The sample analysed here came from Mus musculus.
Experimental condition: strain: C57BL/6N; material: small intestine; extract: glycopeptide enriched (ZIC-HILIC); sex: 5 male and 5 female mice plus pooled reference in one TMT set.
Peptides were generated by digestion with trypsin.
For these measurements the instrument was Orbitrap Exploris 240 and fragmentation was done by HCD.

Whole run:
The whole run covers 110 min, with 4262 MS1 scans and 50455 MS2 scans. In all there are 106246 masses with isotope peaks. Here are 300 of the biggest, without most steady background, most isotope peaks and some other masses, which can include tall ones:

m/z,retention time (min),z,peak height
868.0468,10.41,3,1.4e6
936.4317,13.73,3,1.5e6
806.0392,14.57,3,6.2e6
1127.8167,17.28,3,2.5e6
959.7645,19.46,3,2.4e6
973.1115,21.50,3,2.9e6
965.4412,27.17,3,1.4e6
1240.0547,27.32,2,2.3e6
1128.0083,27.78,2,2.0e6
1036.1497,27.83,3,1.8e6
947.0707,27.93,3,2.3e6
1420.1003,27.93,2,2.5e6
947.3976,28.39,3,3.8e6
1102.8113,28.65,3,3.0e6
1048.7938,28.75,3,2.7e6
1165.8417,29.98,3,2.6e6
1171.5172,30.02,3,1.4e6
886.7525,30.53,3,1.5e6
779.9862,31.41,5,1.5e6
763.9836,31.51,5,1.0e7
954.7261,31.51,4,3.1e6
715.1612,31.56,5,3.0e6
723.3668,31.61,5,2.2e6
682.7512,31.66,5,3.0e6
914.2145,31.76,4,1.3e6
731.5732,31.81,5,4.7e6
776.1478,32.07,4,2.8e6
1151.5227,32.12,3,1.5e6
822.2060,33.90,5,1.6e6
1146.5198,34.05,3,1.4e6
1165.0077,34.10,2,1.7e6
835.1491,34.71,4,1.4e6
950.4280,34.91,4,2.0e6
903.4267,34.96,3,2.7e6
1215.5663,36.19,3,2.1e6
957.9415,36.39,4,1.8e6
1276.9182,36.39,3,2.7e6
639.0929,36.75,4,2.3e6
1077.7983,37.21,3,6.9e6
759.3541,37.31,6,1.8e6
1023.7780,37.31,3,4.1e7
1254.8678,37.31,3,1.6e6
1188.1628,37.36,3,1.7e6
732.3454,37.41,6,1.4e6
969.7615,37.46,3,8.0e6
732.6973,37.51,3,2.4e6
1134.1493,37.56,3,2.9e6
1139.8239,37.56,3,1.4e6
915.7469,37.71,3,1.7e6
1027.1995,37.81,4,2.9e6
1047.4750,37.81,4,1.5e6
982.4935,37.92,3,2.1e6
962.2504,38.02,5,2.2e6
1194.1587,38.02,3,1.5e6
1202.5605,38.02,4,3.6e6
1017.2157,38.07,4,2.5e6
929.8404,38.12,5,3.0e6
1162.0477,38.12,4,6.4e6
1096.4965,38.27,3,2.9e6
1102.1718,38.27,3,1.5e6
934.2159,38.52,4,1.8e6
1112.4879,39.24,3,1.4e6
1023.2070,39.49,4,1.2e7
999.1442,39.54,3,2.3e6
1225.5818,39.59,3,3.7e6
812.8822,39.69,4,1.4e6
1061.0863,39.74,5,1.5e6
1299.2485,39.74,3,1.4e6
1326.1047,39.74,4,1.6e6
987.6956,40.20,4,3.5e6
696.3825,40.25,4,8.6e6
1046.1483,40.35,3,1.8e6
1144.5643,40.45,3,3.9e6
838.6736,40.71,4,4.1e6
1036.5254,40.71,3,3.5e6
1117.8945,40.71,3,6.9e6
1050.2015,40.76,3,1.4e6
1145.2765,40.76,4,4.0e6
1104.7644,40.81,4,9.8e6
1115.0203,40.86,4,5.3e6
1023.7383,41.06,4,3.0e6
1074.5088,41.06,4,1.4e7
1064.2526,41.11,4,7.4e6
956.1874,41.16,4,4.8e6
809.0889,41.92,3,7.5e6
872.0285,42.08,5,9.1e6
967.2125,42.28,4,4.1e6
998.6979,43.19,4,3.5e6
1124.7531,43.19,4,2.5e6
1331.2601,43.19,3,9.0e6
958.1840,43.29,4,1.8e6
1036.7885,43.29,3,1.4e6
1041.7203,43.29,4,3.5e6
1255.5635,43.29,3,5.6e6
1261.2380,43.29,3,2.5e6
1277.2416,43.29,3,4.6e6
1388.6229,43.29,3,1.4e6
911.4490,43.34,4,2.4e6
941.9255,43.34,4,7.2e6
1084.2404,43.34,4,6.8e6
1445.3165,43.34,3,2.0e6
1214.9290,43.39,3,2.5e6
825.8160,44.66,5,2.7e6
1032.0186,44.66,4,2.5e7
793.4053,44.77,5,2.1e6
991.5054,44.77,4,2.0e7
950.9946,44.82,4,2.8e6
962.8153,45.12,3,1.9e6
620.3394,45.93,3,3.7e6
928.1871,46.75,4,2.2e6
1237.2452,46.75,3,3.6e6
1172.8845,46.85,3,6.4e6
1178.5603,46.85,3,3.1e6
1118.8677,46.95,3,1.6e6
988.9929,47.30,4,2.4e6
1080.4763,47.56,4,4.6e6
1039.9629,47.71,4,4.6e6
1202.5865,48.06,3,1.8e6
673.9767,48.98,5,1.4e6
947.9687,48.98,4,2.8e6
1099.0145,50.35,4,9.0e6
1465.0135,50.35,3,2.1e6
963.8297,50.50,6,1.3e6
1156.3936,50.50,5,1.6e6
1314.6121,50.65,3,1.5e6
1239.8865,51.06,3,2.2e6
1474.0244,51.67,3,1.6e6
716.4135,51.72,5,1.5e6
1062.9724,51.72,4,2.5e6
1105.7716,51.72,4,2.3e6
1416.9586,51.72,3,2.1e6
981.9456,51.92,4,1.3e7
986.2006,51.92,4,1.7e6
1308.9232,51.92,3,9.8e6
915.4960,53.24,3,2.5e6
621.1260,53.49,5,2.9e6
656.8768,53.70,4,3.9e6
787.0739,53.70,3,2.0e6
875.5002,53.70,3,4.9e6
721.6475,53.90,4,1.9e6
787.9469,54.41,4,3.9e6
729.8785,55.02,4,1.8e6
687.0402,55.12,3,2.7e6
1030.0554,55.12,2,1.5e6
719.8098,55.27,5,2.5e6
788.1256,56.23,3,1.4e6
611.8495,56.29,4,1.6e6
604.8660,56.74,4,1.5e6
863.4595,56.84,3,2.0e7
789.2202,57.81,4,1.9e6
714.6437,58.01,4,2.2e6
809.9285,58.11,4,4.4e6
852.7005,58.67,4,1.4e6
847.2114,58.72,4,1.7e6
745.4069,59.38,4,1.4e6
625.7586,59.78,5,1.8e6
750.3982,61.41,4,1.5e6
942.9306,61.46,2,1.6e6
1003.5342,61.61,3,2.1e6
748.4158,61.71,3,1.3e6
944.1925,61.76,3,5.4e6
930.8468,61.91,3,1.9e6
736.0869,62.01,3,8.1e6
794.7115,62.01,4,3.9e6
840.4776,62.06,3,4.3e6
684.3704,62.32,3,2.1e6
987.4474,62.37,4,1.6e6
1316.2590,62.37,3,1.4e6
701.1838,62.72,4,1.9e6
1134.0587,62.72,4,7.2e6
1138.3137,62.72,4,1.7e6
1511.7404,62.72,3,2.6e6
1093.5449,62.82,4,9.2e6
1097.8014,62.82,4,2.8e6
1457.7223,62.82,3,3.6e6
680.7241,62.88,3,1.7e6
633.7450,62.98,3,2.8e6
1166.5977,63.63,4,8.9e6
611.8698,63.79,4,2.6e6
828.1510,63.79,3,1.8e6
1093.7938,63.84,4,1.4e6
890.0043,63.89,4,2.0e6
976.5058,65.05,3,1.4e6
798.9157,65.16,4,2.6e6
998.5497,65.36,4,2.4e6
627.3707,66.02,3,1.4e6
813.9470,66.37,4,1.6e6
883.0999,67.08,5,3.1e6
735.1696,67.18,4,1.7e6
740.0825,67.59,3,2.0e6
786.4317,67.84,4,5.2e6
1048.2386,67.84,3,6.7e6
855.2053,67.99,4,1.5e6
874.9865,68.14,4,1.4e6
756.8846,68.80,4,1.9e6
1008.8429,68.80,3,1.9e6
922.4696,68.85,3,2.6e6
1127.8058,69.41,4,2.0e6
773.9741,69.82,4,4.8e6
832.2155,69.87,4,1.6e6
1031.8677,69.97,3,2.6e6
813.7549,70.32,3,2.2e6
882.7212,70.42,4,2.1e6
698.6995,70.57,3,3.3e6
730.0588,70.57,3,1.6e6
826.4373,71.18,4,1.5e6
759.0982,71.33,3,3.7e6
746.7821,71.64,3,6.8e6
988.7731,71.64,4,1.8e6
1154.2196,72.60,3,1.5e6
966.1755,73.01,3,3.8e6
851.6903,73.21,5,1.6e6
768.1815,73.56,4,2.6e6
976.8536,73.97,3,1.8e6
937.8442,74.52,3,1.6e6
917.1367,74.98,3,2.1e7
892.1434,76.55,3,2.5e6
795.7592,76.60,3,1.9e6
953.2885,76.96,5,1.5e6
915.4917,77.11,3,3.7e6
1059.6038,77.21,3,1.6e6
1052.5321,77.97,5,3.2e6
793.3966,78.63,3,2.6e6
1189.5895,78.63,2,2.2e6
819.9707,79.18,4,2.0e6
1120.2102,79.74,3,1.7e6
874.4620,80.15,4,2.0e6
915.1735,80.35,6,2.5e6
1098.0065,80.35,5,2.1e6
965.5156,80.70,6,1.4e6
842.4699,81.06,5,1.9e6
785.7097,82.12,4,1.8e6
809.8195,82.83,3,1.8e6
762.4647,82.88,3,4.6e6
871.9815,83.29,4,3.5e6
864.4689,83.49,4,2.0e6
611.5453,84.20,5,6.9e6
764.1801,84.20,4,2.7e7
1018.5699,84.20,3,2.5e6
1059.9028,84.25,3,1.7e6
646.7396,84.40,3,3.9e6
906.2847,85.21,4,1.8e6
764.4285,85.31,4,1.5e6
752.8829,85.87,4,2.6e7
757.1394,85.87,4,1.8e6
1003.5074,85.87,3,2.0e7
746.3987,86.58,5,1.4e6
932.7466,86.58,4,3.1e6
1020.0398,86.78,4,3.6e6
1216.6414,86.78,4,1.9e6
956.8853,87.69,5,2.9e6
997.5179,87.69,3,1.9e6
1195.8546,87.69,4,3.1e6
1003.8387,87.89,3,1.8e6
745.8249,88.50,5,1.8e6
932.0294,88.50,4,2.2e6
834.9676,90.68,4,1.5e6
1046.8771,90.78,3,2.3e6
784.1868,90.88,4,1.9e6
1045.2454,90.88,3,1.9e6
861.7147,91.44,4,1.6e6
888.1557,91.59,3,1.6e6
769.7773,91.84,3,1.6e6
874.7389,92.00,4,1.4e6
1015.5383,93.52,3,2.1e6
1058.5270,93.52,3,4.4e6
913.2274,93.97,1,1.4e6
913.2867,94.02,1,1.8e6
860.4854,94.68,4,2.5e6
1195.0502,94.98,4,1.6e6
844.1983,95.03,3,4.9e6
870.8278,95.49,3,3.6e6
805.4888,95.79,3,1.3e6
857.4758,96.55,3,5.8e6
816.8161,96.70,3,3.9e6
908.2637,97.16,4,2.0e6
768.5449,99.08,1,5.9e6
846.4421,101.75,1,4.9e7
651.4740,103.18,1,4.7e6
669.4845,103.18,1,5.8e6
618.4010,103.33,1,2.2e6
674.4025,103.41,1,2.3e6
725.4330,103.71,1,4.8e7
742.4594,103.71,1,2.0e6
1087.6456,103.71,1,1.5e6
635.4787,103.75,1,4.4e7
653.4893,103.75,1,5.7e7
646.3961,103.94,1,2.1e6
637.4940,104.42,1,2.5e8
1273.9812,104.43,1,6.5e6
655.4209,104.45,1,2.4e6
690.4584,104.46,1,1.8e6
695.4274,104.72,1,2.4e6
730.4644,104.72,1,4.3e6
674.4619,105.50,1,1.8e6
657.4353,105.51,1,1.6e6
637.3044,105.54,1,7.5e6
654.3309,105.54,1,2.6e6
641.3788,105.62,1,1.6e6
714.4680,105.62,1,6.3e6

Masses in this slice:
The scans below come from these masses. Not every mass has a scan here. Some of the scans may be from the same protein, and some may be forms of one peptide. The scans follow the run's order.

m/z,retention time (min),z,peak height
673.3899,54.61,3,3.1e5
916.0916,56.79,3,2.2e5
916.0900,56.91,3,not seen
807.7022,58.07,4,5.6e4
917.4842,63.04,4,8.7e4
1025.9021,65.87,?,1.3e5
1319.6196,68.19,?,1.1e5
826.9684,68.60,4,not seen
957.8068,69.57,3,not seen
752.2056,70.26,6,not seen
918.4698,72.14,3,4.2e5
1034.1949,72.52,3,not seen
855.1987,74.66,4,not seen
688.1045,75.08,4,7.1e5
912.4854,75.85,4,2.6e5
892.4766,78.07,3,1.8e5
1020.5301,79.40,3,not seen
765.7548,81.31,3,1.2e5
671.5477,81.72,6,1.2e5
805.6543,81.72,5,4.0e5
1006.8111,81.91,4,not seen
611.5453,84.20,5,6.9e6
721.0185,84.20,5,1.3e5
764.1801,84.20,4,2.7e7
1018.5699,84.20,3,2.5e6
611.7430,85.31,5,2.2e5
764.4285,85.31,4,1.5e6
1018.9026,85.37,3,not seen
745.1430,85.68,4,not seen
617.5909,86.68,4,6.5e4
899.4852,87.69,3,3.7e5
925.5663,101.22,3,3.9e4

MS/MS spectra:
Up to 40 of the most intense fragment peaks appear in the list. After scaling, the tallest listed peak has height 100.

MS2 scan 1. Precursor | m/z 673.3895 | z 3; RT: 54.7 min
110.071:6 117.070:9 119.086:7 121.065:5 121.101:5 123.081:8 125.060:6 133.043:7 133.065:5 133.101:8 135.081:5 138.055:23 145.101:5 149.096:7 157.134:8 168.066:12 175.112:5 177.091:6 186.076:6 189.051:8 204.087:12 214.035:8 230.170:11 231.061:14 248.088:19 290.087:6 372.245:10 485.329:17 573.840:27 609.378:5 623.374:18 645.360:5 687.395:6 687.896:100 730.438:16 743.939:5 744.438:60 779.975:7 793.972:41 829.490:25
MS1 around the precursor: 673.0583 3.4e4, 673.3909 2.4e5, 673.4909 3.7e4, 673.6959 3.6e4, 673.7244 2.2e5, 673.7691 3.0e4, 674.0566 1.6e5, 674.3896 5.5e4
Marked peaks: {"b9 2+": 687.896, "b10 2+": 744.438, "b11 2+": 793.972, "b7 2+": 573.840, "b12 2+": 829.490, "y2": 248.088, "b8 2+": 623.374, "b3": 485.329, "y2-NH3": 231.061, "cleaved tag": 230.170, "b2": 372.245, "imm(C(cam))": 133.043, "y11 2+": 687.395, "b4": 645.360}
Candidate: [TMT6plex]-AAIC[Carbamidomethyl]SGK[TMT6plex]VEIVAIND, confident
Protein: Glyceraldehyde-3-phosphate dehydrogenase (Gapdh, P16858)

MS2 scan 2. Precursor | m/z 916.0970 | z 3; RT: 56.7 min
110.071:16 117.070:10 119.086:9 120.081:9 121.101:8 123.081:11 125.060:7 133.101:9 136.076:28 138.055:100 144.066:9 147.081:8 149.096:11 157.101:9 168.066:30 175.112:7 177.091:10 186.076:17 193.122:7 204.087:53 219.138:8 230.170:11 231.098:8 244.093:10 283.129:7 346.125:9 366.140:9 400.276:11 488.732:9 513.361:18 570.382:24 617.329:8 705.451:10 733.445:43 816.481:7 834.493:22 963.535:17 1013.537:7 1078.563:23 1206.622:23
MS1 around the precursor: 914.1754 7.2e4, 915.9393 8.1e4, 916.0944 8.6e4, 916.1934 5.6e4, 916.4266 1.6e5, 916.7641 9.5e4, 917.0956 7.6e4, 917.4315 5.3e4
Marked peaks: {"b5": 733.445, "imm(Y)": 136.076, "b4": 570.382, "b8": 1078.563, "b9": 1206.622, "b6": 834.493, "b3": 513.361, "b7": 963.535, "imm(H)": 110.071, "cleaved tag": 230.170, "b2": 400.276, "a5": 705.451, "internal-TED": 346.125, "imm(F)": 120.081, "b6-H2O": 816.481}
Candidate: [TMT6plex]-GILGYTEDQVVSC[Carbamidomethyl]DFNSNSHSST, probable
Protein: Glyceraldehyde-3-phosphate dehydrogenase (Gapdh, P16858)

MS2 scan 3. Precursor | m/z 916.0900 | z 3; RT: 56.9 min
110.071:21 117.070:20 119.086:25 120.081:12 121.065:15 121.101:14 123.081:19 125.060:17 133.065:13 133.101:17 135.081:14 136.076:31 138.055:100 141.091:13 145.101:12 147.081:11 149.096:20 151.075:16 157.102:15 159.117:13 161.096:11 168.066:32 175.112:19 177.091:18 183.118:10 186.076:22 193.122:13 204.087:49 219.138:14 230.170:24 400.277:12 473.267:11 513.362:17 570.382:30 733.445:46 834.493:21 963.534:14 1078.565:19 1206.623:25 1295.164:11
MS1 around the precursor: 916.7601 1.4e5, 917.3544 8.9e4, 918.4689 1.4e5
The same precursor as scan 2 and at about the same time. Recurring here: scan 2's b2, b3, b4, b5, b6, b7, b8 and b9.
Marked peaks: {"b5": 733.445, "imm(Y)": 136.076, "b4": 570.382, "b9": 1206.623, "cleaved tag": 230.170, "imm(H)": 110.071, "b6": 834.493, "b8": 1078.565, "b3": 513.362, "b7": 963.534, "b2": 400.277, "imm(F)": 120.081}
Candidate: [TMT6plex]-GILGYTEDQVVSC[Carbamidomethyl]DFNSNSHSST, probable
Protein: Glyceraldehyde-3-phosphate dehydrogenase (Gapdh, P16858)

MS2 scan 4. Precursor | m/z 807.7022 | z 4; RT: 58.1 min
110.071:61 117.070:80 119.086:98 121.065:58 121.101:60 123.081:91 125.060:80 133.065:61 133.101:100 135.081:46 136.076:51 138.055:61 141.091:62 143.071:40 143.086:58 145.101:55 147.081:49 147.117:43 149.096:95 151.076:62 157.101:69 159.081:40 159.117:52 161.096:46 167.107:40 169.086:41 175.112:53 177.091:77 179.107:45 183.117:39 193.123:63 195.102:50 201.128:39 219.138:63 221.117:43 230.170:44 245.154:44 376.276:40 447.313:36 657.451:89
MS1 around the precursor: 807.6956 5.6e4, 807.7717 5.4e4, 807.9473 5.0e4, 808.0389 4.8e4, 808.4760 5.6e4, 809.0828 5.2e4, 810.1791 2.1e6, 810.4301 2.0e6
Marked peaks: {"y4": 657.451, "imm(Y)": 136.076, "cleaved tag": 230.170, "y1": 376.276, "y2": 447.313}
Candidate: [TMT6plex]-YDNSLK[TMT6plex]IVSNASC[Carbamidomethyl]TTNC[Carbamidomethyl]LAPLAK[TMT6plex], possible
Protein: Glyceraldehyde-3-phosphate dehydrogenase (Gapdh, P16858), if the peptide is right

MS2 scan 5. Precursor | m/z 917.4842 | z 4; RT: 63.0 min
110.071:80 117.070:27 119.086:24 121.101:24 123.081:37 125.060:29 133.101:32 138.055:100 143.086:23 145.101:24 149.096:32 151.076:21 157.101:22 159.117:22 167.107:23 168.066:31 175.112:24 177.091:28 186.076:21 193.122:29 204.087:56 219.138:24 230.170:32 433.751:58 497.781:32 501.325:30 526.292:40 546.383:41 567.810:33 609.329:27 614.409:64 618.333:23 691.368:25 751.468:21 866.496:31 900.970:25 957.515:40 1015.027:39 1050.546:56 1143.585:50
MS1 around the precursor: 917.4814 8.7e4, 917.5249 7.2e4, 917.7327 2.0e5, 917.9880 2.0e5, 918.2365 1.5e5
Marked peaks: {"imm(H)": 110.071, "b4": 614.409, "b6 2+": 433.751, "y16 2+": 1050.546, "y17 2+": 1143.585, "y3": 546.383, "y14 2+": 957.515, "b8 2+": 526.292, "y15 2+": 1015.027, "b9-H2O 2+": 567.810, "cleaved tag": 230.170, "b7 2+": 497.781, "b6": 866.496, "b3": 501.325, "y13 2+": 900.970, "b11 2+": 691.368, "b10-H2O 2+": 618.333, "b5": 751.468}
Candidate: [TMT6plex]-AVTLHDQGTTQWADLSSQFYLREEDIGK[TMT6plex], probable
Protein: Ubiquitin-like modifier-activating enzyme 1 (Uba1, Q02053)

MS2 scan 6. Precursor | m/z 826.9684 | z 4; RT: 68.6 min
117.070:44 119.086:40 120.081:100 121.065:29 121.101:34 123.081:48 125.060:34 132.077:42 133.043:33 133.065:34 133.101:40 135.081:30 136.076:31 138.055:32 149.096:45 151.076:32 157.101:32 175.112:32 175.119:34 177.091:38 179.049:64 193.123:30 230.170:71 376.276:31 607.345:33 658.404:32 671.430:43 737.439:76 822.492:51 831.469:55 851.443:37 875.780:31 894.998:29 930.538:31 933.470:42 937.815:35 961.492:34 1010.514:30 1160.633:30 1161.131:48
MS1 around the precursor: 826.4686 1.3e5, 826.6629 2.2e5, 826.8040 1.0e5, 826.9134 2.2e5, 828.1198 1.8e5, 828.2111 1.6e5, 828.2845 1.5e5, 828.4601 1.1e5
Marked peaks: {"b10 2+": 737.439, "cleaved tag": 230.170, "y8": 831.469, "b12 2+": 822.492, "y1": 175.119, "b8 2+": 658.404, "y9": 930.538}
Candidate: [TMT6plex]-K[TMT6plex]GTITIQDTGIGMTQEELVSNLGTIAR, possible
Protein: Heat shock protein 75 kDa, mitochondrial (Trap1, Q9CQN1), if the peptide is right

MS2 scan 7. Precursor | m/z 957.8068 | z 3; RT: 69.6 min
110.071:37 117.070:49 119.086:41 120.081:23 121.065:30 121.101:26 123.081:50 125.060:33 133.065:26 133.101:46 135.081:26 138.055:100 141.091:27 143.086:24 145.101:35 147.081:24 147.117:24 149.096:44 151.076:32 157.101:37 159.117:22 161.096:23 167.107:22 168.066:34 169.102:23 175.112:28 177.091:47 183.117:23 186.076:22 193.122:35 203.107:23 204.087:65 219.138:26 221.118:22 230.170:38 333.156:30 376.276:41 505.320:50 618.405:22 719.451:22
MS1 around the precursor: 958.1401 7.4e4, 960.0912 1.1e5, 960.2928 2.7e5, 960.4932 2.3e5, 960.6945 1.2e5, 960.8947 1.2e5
Marked peaks: {"y2": 505.320, "y1": 376.276, "cleaved tag": 230.170, "b3": 333.156, "imm(F)": 120.081, "y3": 618.405, "y4": 719.451}
Candidate: NFAMIGLGC[Carbamidomethyl]GEGGEVVVTDMDTIEK[TMT6plex], possible
Protein: Ubiquitin-like modifier-activating enzyme 1 (Uba1, Q02053), if the peptide is right

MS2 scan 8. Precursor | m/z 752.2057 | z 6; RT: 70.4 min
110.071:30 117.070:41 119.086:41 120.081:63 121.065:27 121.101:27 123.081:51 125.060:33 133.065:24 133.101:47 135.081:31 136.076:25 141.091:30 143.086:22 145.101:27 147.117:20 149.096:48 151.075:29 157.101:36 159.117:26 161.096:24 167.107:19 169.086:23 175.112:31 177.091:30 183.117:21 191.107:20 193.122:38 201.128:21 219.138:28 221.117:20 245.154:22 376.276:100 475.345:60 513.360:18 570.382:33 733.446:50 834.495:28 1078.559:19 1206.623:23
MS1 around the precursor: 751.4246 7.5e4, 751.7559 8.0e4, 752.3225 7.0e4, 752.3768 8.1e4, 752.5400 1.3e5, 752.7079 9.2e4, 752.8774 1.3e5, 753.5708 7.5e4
Against scan 2, the neutral mass is about 1761.92 Da heavier. Recurring here: that scan's b3, b4, b5, b6, b8 and b9.
Marked peaks: {"y1": 376.276, "imm(F)": 120.081, "y2": 475.345, "b5": 733.446, "b4": 570.382, "imm(H)": 110.071, "b6": 834.495, "imm(Y)": 136.076, "b9": 1206.623, "b8": 1078.559, "b3": 513.360}
Candidate: [TMT6plex]-GILGYTEDQVVSC[Carbamidomethyl]DFNSNSHSSTFDAGAGIALNDNFVK[TMT6plex], possible
Protein: Glyceraldehyde-3-phosphate dehydrogenase (Gapdh, P16858), if the peptide is right

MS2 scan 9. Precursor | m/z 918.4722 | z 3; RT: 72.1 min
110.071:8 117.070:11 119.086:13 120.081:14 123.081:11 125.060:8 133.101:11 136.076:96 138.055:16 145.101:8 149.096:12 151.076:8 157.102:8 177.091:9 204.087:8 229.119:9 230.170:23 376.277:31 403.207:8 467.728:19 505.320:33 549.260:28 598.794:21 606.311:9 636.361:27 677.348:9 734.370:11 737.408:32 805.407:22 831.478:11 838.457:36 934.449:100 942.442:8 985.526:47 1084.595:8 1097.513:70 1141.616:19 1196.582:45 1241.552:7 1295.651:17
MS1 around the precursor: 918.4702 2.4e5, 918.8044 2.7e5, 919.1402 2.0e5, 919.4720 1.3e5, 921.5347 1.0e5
Marked peaks: {"b7": 934.449, "imm(Y)": 136.076, "b8": 1097.513, "y6": 985.526, "b9": 1196.582, "y5": 838.457, "y2": 505.320, "y4": 737.408, "y1": 376.277, "y3": 636.361, "cleaved tag": 230.170, "b6": 805.407, "y8": 1141.616, "b10": 1295.651, "imm(F)": 120.081, "b5": 734.370, "b3": 606.311, "b4": 677.348, "internal-VE": 229.119, "y7": 1084.595}
Candidate: [TMT6plex]-W[Trp->Kynurenin]GEAGAEYVVESTGVFTTMEK[TMT6plex], probable
Protein: Glyceraldehyde-3-phosphate dehydrogenase (Gapdh, P16858)

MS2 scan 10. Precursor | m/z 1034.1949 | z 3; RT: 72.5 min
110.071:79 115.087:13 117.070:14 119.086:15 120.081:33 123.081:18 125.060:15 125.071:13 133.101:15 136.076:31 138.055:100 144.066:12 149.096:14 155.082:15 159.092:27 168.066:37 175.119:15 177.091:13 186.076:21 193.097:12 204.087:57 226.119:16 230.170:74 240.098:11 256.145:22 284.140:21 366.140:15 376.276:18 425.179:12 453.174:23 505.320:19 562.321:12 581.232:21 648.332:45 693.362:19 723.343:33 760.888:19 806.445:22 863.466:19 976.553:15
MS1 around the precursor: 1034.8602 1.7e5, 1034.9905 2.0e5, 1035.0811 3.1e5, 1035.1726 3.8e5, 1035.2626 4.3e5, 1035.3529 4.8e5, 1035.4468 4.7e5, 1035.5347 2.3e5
Marked peaks: {"cleaved tag": 230.170, "imm(F)": 120.081, "b5": 806.445, "y2": 505.320, "b4": 693.362, "b6": 863.466, "y1": 376.276, "b7": 976.553, "b3": 562.321}
Candidate: [TMT6plex]-NFAMIGLGC[Carbamidomethyl]GEGGEVVVTDMDTIEK[TMT6plex], probable
Protein: Ubiquitin-like modifier-activating enzyme 1 (Uba1, Q02053)

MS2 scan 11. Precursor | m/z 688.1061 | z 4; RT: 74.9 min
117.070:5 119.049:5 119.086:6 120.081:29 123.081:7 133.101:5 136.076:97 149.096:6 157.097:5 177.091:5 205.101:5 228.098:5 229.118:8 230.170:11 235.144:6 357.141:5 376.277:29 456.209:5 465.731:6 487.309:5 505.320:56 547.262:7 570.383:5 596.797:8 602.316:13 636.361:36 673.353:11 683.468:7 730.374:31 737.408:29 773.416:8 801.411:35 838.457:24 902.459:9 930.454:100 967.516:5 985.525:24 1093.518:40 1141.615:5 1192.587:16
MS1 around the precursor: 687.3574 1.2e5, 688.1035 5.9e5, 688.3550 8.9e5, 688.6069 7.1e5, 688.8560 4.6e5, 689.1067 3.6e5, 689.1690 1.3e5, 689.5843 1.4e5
Compared with scan 9, this peptide measures about 4.00 Da lighter. The peaks in common include scan 9's y1, y2, y3, y4, y5, y6 and y8. Shifted by that mass: that scan's b3 to 602.316, b4 to 673.353, b5 to 730.374, b6 to 801.411, b7 to 930.454.
Marked peaks: {"b7": 930.454, "imm(Y)": 136.076, "y2": 505.320, "b8": 1093.518, "y3": 636.361, "b6": 801.411, "b5": 730.374, "y1": 376.277, "y4": 737.408, "imm(F)": 120.081, "y5": 838.457, "y6": 985.525, "b9": 1192.587, "b3": 602.316, "cleaved tag": 230.170, "b4": 673.353, "a7": 902.459, "internal-VE": 229.118, "a6": 773.416, "y2-H2O": 487.309, "internal-GV": 157.097, "y6-H2O": 967.516, "y8": 1141.615}
Candidate: [TMT6plex]-WGEAGAEYVVESTGVFTTMEK[TMT6plex], confident
Protein: Glyceraldehyde-3-phosphate dehydrogenase (Gapdh, P16858)

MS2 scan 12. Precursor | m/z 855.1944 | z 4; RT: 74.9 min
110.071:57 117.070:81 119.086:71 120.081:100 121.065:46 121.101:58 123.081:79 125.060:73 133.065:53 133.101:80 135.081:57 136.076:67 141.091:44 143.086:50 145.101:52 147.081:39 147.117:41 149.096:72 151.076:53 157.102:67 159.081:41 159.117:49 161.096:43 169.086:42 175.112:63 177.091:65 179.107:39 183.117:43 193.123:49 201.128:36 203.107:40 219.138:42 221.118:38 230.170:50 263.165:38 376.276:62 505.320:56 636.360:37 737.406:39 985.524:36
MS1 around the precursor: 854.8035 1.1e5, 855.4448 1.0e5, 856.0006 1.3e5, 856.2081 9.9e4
Compared with scan 11, this peptide measures about 668.35 Da heavier. The peaks in common include scan 11's y1, y2, y3, y4 and y6.
Marked peaks: {"imm(F)": 120.081, "imm(Y)": 136.076, "y1": 376.276, "y2": 505.320, "cleaved tag": 230.170, "y4": 737.406, "y3": 636.360, "y6": 985.524}
Candidate: DPTNIK[TMT6plex]WGEAGAEYVVESTGVFTTMEK[TMT6plex], possible
Protein: Glyceraldehyde-3-phosphate dehydrogenase (Gapdh, P16858), if the peptide is right

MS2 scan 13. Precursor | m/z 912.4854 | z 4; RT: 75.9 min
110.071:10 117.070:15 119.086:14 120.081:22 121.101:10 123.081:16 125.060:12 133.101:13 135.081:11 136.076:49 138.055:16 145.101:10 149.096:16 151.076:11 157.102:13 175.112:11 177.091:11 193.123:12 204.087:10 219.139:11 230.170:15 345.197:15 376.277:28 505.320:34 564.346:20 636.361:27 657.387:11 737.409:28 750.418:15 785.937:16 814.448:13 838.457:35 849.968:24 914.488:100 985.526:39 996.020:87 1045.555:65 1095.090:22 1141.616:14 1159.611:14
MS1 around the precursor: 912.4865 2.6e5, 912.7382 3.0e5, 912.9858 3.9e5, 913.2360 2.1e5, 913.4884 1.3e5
Compared with scan 11, this peptide measures about 897.52 Da heavier. Shared peaks include that scan's y1, y2, y3, y4, y5, y6 and y8.
Marked peaks: {"b13 2+": 914.488, "b14 2+": 996.020, "b15 2+": 1045.555, "imm(Y)": 136.076, "y6": 985.526, "y5": 838.457, "y2": 505.320, "y4": 737.409, "y1": 376.277, "y3": 636.361, "b12 2+": 849.968, "imm(F)": 120.081, "b16 2+": 1095.090, "b6 2+": 564.346, "b10 2+": 785.937, "cleaved tag": 230.170, "b1": 345.197, "b9 2+": 750.418, "y8": 1141.616, "b17 2+": 1159.611, "b11 2+": 814.448, "b7 2+": 657.387}
Candidate: [TMT6plex]-DPTNIK[TMT6plex]WGEAGAEYVVESTGVFTTMEK[TMT6plex], confident
Protein: Glyceraldehyde-3-phosphate dehydrogenase (Gapdh, P16858)

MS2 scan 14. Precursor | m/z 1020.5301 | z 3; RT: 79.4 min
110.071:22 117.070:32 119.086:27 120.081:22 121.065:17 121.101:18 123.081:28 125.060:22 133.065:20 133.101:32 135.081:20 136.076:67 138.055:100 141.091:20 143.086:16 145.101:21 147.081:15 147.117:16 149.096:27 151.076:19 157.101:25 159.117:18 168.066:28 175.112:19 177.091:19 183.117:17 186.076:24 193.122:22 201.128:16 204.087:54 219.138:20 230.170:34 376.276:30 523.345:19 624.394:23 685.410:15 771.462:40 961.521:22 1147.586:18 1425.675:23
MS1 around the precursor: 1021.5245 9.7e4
Marked peaks: {"imm(Y)": 136.076, "y4": 771.462, "cleaved tag": 230.170, "y1": 376.276, "y3": 624.394, "b10": 1425.675, "b6": 961.521, "imm(F)": 120.081, "y2": 523.345, "b8": 1147.586, "b4": 685.410}
Candidate: [TMT6plex]-LIDNFEGEYDYVTNEGTVFTFK[TMT6plex], probable
Protein: Prolyl endopeptidase (Prep, Q9QUR6)

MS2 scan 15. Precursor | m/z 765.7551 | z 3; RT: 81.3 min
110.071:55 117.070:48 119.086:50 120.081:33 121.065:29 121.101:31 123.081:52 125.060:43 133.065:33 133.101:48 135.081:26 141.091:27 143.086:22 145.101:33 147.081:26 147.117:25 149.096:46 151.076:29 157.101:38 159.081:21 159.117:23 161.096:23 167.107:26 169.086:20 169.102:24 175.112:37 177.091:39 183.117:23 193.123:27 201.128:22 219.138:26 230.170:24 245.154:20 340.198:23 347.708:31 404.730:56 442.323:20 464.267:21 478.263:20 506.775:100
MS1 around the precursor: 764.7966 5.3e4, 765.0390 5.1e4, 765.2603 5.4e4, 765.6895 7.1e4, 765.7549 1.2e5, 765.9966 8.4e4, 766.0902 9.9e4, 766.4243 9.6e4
Marked peaks: {"b7 2+": 506.775, "b5 2+": 404.730, "imm(H)": 110.071, "imm(F)": 120.081, "b4 2+": 347.708, "cleaved tag": 230.170, "y3": 340.198, "b6 2+": 478.263, "b2": 442.323}
Candidate: [TMT6plex]-VIHDNFGIVEGLMTTVHAI, unlikely
Protein: Glyceraldehyde-3-phosphate dehydrogenase (Gapdh, P16858), if the peptide is right

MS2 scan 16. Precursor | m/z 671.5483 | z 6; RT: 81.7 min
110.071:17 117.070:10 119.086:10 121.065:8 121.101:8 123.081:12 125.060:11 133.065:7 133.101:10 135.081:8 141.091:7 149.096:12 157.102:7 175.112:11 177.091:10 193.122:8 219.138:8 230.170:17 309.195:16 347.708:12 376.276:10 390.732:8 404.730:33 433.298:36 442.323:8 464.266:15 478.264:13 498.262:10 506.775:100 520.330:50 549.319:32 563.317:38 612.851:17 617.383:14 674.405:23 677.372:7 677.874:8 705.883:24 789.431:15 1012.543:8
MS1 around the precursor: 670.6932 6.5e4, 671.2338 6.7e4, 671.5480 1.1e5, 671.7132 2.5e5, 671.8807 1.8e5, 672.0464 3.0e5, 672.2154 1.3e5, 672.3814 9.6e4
Marked peaks: {"b7 2+": 506.775, "y3": 520.330, "b8 2+": 563.317, "y2": 433.298, "b5 2+": 404.730, "b11 2+": 705.883, "y5": 674.405, "cleaved tag": 230.170, "b9 2+": 612.851, "imm(H)": 110.071, "y4 2+": 309.195, "y6": 789.431, "y4": 617.383, "b6 2+": 478.264, "b4 2+": 347.708, "y1": 376.276, "b7-NH3 2+": 498.262, "b10 2+ iso1": 677.874, "b2": 442.323, "b7": 1012.543, "b10 2+": 677.372}
Candidate: [TMT6plex]-VIHDNFGIVEGLMTTVHAITATQK[TMT6plex]TVDGPSGK[TMT6plex], probable
Protein: Glyceraldehyde-3-phosphate dehydrogenase (Gapdh, P16858)

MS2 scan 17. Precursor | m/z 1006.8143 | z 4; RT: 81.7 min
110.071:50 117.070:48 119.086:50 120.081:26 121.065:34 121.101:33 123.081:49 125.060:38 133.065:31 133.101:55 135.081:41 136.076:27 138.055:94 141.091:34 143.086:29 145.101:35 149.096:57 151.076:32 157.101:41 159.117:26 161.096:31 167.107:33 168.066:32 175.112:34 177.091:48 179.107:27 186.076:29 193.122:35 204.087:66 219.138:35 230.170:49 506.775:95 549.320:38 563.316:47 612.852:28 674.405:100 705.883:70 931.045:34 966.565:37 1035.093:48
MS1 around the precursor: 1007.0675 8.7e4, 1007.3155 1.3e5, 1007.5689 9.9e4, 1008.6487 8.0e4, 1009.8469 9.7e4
The same neutral mass as scan 16, at another charge and at about the same time. The peaks in common include that scan's b7 2+, b8 2+, b9 2+, b11 2+ and y5.
Marked peaks: {"y5": 674.405, "b7 2+": 506.775, "b11 2+": 705.883, "imm(H)": 110.071, "cleaved tag": 230.170, "y16 2+": 1035.093, "b8 2+": 563.316, "y15 2+": 966.565, "y14 2+": 931.045, "b9 2+": 612.852, "imm(F)": 120.081}
Candidate: [TMT6plex]-VIHDNFGIVEGLMTTVHAITATQK[TMT6plex]TVDGPSGK[TMT6plex], probable
Protein: Glyceraldehyde-3-phosphate dehydrogenase (Gapdh, P16858)

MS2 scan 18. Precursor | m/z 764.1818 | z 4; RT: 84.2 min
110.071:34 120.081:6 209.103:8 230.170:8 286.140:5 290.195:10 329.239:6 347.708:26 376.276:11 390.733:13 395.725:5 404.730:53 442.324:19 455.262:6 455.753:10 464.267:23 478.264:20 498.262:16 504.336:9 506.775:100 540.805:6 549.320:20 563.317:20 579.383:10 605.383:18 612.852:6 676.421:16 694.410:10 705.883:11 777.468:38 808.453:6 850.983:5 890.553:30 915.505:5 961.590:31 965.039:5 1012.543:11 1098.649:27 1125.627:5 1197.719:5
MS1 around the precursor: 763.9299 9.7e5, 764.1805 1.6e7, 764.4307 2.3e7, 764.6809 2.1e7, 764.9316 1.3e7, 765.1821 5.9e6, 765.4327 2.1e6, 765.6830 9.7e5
Compared with scan 17, the neutral mass is about 970.53 Da lighter. Recurring here: that scan's b7 2+, b8 2+, b9 2+ and b11 2+.
Marked peaks: {"b7 2+": 506.775, "b5 2+": 404.730, "y5": 777.468, "imm(H)": 110.071, "y7": 961.590, "y6": 890.553, "y8": 1098.649, "b4 2+": 347.708, "b6 2+": 478.264, "b8 2+": 563.317, "b2": 442.324, "y3": 605.383, "b7-NH3 2+": 498.262, "y4": 676.421, "b7": 1012.543, "b11 2+": 705.883, "y1": 376.276, "b3 2+": 290.195, "b4": 694.410, "b3": 579.383, "y2": 504.336, "cleaved tag": 230.170, "internal-HA": 209.103, "b1": 329.239, "b9 2+": 612.852, "imm(F)": 120.081, "b5": 808.453, "y9": 1197.719, "internal-VEG": 286.140, "b8": 1125.627, "y14 2+": 850.983, "y16 2+": 965.039, "y15 2+": 915.505, "b5-H2O 2+": 395.725}
Candidate: [TMT6plex]-VIHDNFGIVEGLMTTVHAITATQK[TMT6plex], confident
Protein: Glyceraldehyde-3-phosphate dehydrogenase (Gapdh, P16858)

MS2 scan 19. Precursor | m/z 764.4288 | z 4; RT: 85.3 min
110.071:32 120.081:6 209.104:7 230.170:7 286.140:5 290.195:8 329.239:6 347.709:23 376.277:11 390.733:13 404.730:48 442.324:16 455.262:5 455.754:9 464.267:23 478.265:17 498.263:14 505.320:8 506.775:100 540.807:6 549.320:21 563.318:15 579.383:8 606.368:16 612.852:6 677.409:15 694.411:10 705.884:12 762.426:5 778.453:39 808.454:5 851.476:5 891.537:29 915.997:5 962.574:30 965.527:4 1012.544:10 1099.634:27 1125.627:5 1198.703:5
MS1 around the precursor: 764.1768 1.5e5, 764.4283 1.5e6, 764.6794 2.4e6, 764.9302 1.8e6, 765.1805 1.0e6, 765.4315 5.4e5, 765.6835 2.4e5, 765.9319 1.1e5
Compared with scan 18, the neutral mass is about 0.99 Da heavier. Shared peaks include scan 18's b6 2+, b7, b7 2+, b8, b8 2+, b9 2+, b11 2+ and y1. Shifted by that mass: that scan's y2 to 505.320, y3 to 606.368, y4 to 677.409, y5 to 778.453, y6 to 891.537.
Marked peaks: {"b7 2+": 506.775, "b5 2+": 404.730, "y5": 778.453, "imm(H)": 110.071, "y7": 962.574, "y6": 891.537, "y8": 1099.634, "b4 2+": 347.709, "b6 2+": 478.265, "b2": 442.324, "y3": 606.368, "b8 2+": 563.318, "y4": 677.409, "b7-NH3 2+": 498.263, "b11 2+": 705.884, "y1": 376.277, "b7": 1012.544, "b4": 694.411, "b3 2+": 290.195, "b3": 579.383, "y2": 505.320, "cleaved tag": 230.170, "internal-HA": 209.104, "b9 2+": 612.852, "b1": 329.239, "imm(F)": 120.081, "internal-VEG": 286.140, "b8": 1125.627, "y15 2+": 915.997, "y9": 1198.703, "b5": 808.454, "y14 2+": 851.476, "b12 2+": 762.426, "y16 2+": 965.527}
Candidate: [TMT6plex]-VIHDNFGIVEGLMTTVHAITATQ[Deamidated]K[TMT6plex], confident
Protein: Glyceraldehyde-3-phosphate dehydrogenase (Gapdh, P16858)

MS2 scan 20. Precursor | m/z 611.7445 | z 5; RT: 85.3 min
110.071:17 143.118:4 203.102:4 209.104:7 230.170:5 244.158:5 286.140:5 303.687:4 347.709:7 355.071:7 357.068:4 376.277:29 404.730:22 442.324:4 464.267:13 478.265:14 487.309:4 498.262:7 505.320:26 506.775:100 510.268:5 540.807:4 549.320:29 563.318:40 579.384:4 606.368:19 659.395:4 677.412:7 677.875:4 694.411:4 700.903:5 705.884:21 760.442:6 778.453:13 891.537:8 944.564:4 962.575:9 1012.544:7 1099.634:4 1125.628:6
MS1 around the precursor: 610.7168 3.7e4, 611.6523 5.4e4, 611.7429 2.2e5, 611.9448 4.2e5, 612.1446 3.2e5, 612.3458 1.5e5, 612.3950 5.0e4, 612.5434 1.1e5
The same neutral mass as scan 19, in a different charge state and at about the same time. Recurring here: scan 19's b11 2+, y1, y2, y3, y5, y6, y7 and y8.
Marked peaks: {"b7 2+": 506.775, "b8 2+": 563.318, "y1": 376.277, "y2": 505.320, "b5 2+": 404.730, "b11 2+": 705.884, "y3": 606.368, "imm(H)": 110.071, "b6 2+": 478.265, "y5": 778.453, "y7": 962.575, "y6": 891.537, "b7": 1012.544, "internal-HA": 209.104, "b4 2+": 347.709, "b7-NH3 2+": 498.262, "b8": 1125.628, "y5-H2O": 760.442, "internal-VEG": 286.140, "y11 2+": 700.903, "cleaved tag": 230.170, "y2-H2O": 487.309, "b2": 442.324, "y3 2+": 303.687, "b4": 694.411, "y8": 1099.634, "b3": 579.384, "y4-H2O": 659.395, "internal-TT": 203.102, "y7-H2O": 944.564}
Candidate: [TMT6plex]-VIHDNFGIVEGLMTTVHAITATQ[Deamidated]K[TMT6plex], confident
Protein: Glyceraldehyde-3-phosphate dehydrogenase (Gapdh, P16858)

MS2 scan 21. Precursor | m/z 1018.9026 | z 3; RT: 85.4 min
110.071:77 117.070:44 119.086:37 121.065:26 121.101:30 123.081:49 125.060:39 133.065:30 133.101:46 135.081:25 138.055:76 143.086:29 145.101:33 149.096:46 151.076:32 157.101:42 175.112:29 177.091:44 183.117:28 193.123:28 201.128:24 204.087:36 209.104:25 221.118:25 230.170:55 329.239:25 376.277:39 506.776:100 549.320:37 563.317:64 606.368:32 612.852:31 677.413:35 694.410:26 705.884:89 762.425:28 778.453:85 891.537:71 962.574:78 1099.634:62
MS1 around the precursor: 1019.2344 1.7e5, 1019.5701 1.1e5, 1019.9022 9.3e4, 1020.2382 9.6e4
The same neutral mass as scan 19, in a different charge state and at about the same time. The peaks in common include that scan's b11 2+, b12 2+, y1, y3, y5, y6, y7 and y8.
Marked peaks: {"b7 2+": 506.776, "b11 2+": 705.884, "y5": 778.453, "y7": 962.574, "imm(H)": 110.071, "y6": 891.537, "b8 2+": 563.317, "y8": 1099.634, "cleaved tag": 230.170, "y1": 376.277, "y3": 606.368, "b9 2+": 612.852, "b12 2+": 762.425, "b4": 694.410, "b1": 329.239, "internal-HA": 209.104}
Candidate: [TMT6plex]-VIHDNFGIVEGLMTTVHAITATQ[Deamidated]K[TMT6plex], confident
Protein: Glyceraldehyde-3-phosphate dehydrogenase (Gapdh, P16858)

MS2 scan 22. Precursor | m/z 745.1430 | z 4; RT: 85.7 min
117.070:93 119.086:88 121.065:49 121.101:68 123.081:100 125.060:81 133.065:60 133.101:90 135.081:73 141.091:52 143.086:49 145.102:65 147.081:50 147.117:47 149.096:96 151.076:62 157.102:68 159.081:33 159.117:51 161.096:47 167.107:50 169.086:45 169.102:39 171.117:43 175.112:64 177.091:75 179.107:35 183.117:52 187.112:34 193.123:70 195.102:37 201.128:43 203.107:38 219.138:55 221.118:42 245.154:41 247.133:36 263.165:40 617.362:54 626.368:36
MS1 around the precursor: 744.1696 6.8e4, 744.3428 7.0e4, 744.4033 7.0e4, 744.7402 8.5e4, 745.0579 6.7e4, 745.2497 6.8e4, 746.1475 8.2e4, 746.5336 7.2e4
Marked peaks: {"b11-H2O 2+": 617.362, "y3 2+": 203.107, "b11 2+": 626.368}
Candidate: [TMT6plex]-LGTLHGGLTATLVDSISTMALMC[Carbamidomethyl]TER, possible
Protein: Acyl-coenzyme A thioesterase 13 (Acot13, Q9CQR4), if the peptide is right

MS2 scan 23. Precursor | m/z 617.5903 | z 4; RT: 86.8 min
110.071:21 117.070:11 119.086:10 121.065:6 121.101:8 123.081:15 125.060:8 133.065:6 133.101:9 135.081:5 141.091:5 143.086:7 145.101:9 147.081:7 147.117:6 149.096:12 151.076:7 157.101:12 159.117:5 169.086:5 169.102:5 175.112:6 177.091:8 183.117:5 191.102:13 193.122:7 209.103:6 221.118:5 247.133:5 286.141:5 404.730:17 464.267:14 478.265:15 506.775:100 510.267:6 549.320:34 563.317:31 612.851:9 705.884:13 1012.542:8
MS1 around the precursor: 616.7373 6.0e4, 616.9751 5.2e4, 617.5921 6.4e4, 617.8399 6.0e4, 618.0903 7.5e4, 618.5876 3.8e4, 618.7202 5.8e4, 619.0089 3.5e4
Compared with scan 18, the neutral mass is about 586.37 Da lighter. Shared peaks include scan 18's b5 2+, b6 2+, b7, b7 2+, b8 2+, b9 2+ and b11 2+. Shifted by that mass: scan 18's y5 to 191.102 (y2 here).
Marked peaks: {"b7 2+": 506.775, "b8 2+": 563.317, "imm(H)": 110.071, "b5 2+": 404.730, "b6 2+": 478.265, "b11 2+": 705.884, "y2": 191.102, "b9 2+": 612.851, "b7": 1012.542, "internal-HA": 209.103, "internal-VEG": 286.141}
Candidate: [TMT6plex]-VIHDNFGIVEGLMTTVHAITA, probable
Protein: Glyceraldehyde-3-phosphate dehydrogenase (Gapdh, P16858)

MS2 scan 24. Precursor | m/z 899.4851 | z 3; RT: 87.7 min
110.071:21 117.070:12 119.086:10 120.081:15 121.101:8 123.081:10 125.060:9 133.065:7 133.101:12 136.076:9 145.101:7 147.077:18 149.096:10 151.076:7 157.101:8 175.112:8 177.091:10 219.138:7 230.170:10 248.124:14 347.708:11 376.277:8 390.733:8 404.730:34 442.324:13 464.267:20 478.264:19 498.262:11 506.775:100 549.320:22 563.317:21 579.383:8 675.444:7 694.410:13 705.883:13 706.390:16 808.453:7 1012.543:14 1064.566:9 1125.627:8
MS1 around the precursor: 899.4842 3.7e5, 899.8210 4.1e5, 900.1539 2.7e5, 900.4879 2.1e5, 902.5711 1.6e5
Relative to scan 23, this peptide measures about 229.10 Da heavier. Recurring here: scan 23's b5 2+, b6 2+, b7, b7 2+, b8 2+ and b11 2+.
Marked peaks: {"b7 2+": 506.775, "b5 2+": 404.730, "imm(H)": 110.071, "b8 2+": 563.317, "b6 2+": 478.264, "y1": 147.077, "b11 2+ iso1": 706.390, "imm(F)": 120.081, "y2": 248.124, "b7": 1012.543, "b2": 442.324, "b4": 694.410, "b11 2+": 705.883, "b4 2+": 347.708, "b7-NH3 2+": 498.262, "cleaved tag": 230.170, "b8": 1125.627, "b3": 579.383, "b5": 808.453}
Candidate: [TMT6plex]-VIHDNFGIVEGLMTTVHAITATQ, probable
Protein: Glyceraldehyde-3-phosphate dehydrogenase (Gapdh, P16858)

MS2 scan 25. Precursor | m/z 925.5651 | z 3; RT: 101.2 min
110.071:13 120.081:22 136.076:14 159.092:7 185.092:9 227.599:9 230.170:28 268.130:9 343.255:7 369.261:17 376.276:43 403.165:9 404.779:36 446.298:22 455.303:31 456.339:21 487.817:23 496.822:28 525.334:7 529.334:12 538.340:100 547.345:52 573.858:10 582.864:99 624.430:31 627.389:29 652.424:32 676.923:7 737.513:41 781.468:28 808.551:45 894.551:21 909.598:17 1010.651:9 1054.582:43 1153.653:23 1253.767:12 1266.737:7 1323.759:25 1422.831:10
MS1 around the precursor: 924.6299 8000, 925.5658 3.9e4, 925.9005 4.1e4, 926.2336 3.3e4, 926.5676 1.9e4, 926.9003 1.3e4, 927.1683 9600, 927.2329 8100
Marked peaks: {"b6": 808.551, "y6": 1054.582, "y1": 376.276, "b5": 737.513, "y3": 652.424, "b4": 624.430, "cleaved tag": 230.170, "y4": 781.468, "y9": 1323.759, "y7": 1153.653, "b2": 456.339, "y5": 894.551, "b7": 909.598, "imm(Y)": 136.076, "b11": 1253.767, "y10": 1422.831, "internal-C[Carbamidomethyl]LE": 403.165, "b8": 1010.651, "y8": 1266.737, "b1": 343.255}
Candidate: [TMT6plex]-IIPAIATTTAAVVGLVC[Carbamidomethyl]LELYK[TMT6plex], confident
Protein: Ubiquitin-like modifier-activating enzyme 1 (Uba1, Q02053)

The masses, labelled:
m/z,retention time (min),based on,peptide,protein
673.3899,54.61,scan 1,[TMT6plex]-AAIC[Carbamidomethyl]SGK[TMT6plex]VEIVAIND,Gapdh
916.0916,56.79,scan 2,[TMT6plex]-GILGYTEDQVVSC[Carbamidomethyl]DFNSNSHSST,Gapdh
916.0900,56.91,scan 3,[TMT6plex]-GILGYTEDQVVSC[Carbamidomethyl]DFNSNSHSST,Gapdh
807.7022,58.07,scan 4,[TMT6plex]-YDNSLK[TMT6plex]IVSNASC[Carbamidomethyl]TTNC[Carbamidomethyl]LAPLAK[TMT6plex] (uncertain),"Gapdh, if the peptide is right"
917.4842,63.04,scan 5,[TMT6plex]-AVTLHDQGTTQWADLSSQFYLREEDIGK[TMT6plex],Uba1
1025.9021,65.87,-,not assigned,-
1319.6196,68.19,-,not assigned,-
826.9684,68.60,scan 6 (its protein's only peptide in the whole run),[TMT6plex]-K[TMT6plex]GTITIQDTGIGMTQEELVSNLGTIAR (uncertain),"Trap1, if the peptide is right (rests on one peptide)"
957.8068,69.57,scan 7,NFAMIGLGC[Carbamidomethyl]GEGGEVVVTDMDTIEK[TMT6plex] (uncertain),"Uba1, if the peptide is right"
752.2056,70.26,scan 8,[TMT6plex]-GILGYTEDQVVSC[Carbamidomethyl]DFNSNSHSSTFDAGAGIALNDNFVK[TMT6plex] (uncertain),"Gapdh, if the peptide is right"
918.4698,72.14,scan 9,[TMT6plex]-W[Trp->Kynurenin]GEAGAEYVVESTGVFTTMEK[TMT6plex],Gapdh
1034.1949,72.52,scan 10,[TMT6plex]-NFAMIGLGC[Carbamidomethyl]GEGGEVVVTDMDTIEK[TMT6plex],Uba1
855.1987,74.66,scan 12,DPTNIK[TMT6plex]WGEAGAEYVVESTGVFTTMEK[TMT6plex] (uncertain),"Gapdh, if the peptide is right"
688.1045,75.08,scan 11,[TMT6plex]-WGEAGAEYVVESTGVFTTMEK[TMT6plex],Gapdh
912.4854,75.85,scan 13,[TMT6plex]-DPTNIK[TMT6plex]WGEAGAEYVVESTGVFTTMEK[TMT6plex],Gapdh
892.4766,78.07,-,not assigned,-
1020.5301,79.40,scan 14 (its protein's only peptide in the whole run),[TMT6plex]-LIDNFEGEYDYVTNEGTVFTFK[TMT6plex],Prep (rests on one peptide)
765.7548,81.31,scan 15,[TMT6plex]-VIHDNFGIVEGLMTTVHAI (only a guess),"Gapdh, if the peptide is right"
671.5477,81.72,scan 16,[TMT6plex]-VIHDNFGIVEGLMTTVHAITATQK[TMT6plex]TVDGPSGK[TMT6plex],Gapdh
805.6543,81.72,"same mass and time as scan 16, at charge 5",[TMT6plex]-VIHDNFGIVEGLMTTVHAITATQK[TMT6plex]TVDGPSGK[TMT6plex],Gapdh
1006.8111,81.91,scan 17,[TMT6plex]-VIHDNFGIVEGLMTTVHAITATQK[TMT6plex]TVDGPSGK[TMT6plex],Gapdh
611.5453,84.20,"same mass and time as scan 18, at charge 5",[TMT6plex]-VIHDNFGIVEGLMTTVHAITATQK[TMT6plex],Gapdh
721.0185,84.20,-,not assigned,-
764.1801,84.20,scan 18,[TMT6plex]-VIHDNFGIVEGLMTTVHAITATQK[TMT6plex],Gapdh
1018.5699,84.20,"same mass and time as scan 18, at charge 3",[TMT6plex]-VIHDNFGIVEGLMTTVHAITATQK[TMT6plex],Gapdh
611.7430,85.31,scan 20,[TMT6plex]-VIHDNFGIVEGLMTTVHAITATQ[Deamidated]K[TMT6plex],Gapdh
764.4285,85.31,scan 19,[TMT6plex]-VIHDNFGIVEGLMTTVHAITATQ[Deamidated]K[TMT6plex],Gapdh
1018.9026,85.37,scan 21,[TMT6plex]-VIHDNFGIVEGLMTTVHAITATQ[Deamidated]K[TMT6plex],Gapdh
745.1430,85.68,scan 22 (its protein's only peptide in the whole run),[TMT6plex]-LGTLHGGLTATLVDSISTMALMC[Carbamidomethyl]TER (uncertain),"Acot13, if the peptide is right (rests on one peptide)"
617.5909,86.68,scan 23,[TMT6plex]-VIHDNFGIVEGLMTTVHAITA,Gapdh
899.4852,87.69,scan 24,[TMT6plex]-VIHDNFGIVEGLMTTVHAITATQ,Gapdh
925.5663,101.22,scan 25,[TMT6plex]-IIPAIATTTAAVVGLVC[Carbamidomethyl]LELYK[TMT6plex],Uba1

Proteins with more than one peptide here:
- Scans 1, 2, 3, 9, 11, 13, 16, 17, 18, 19, 20, 21, 23 and 24: 8 peptides of Glyceraldehyde-3-phosphate dehydrogenase (Gapdh, P16858). These scans cover residues 19-33, 79-105, 161-192 and 270-292 of its 333 residues. Scans 4, 8, 12 and 15 may belong here too.
- Scans 5, 10 and 25: 3 peptides of Ubiquitin-like modifier-activating enzyme 1 (Uba1, Q02053). These scans cover residues 98-125, 486-510 and 890-911 of its 1058 residues. Scan 7 may belong here too.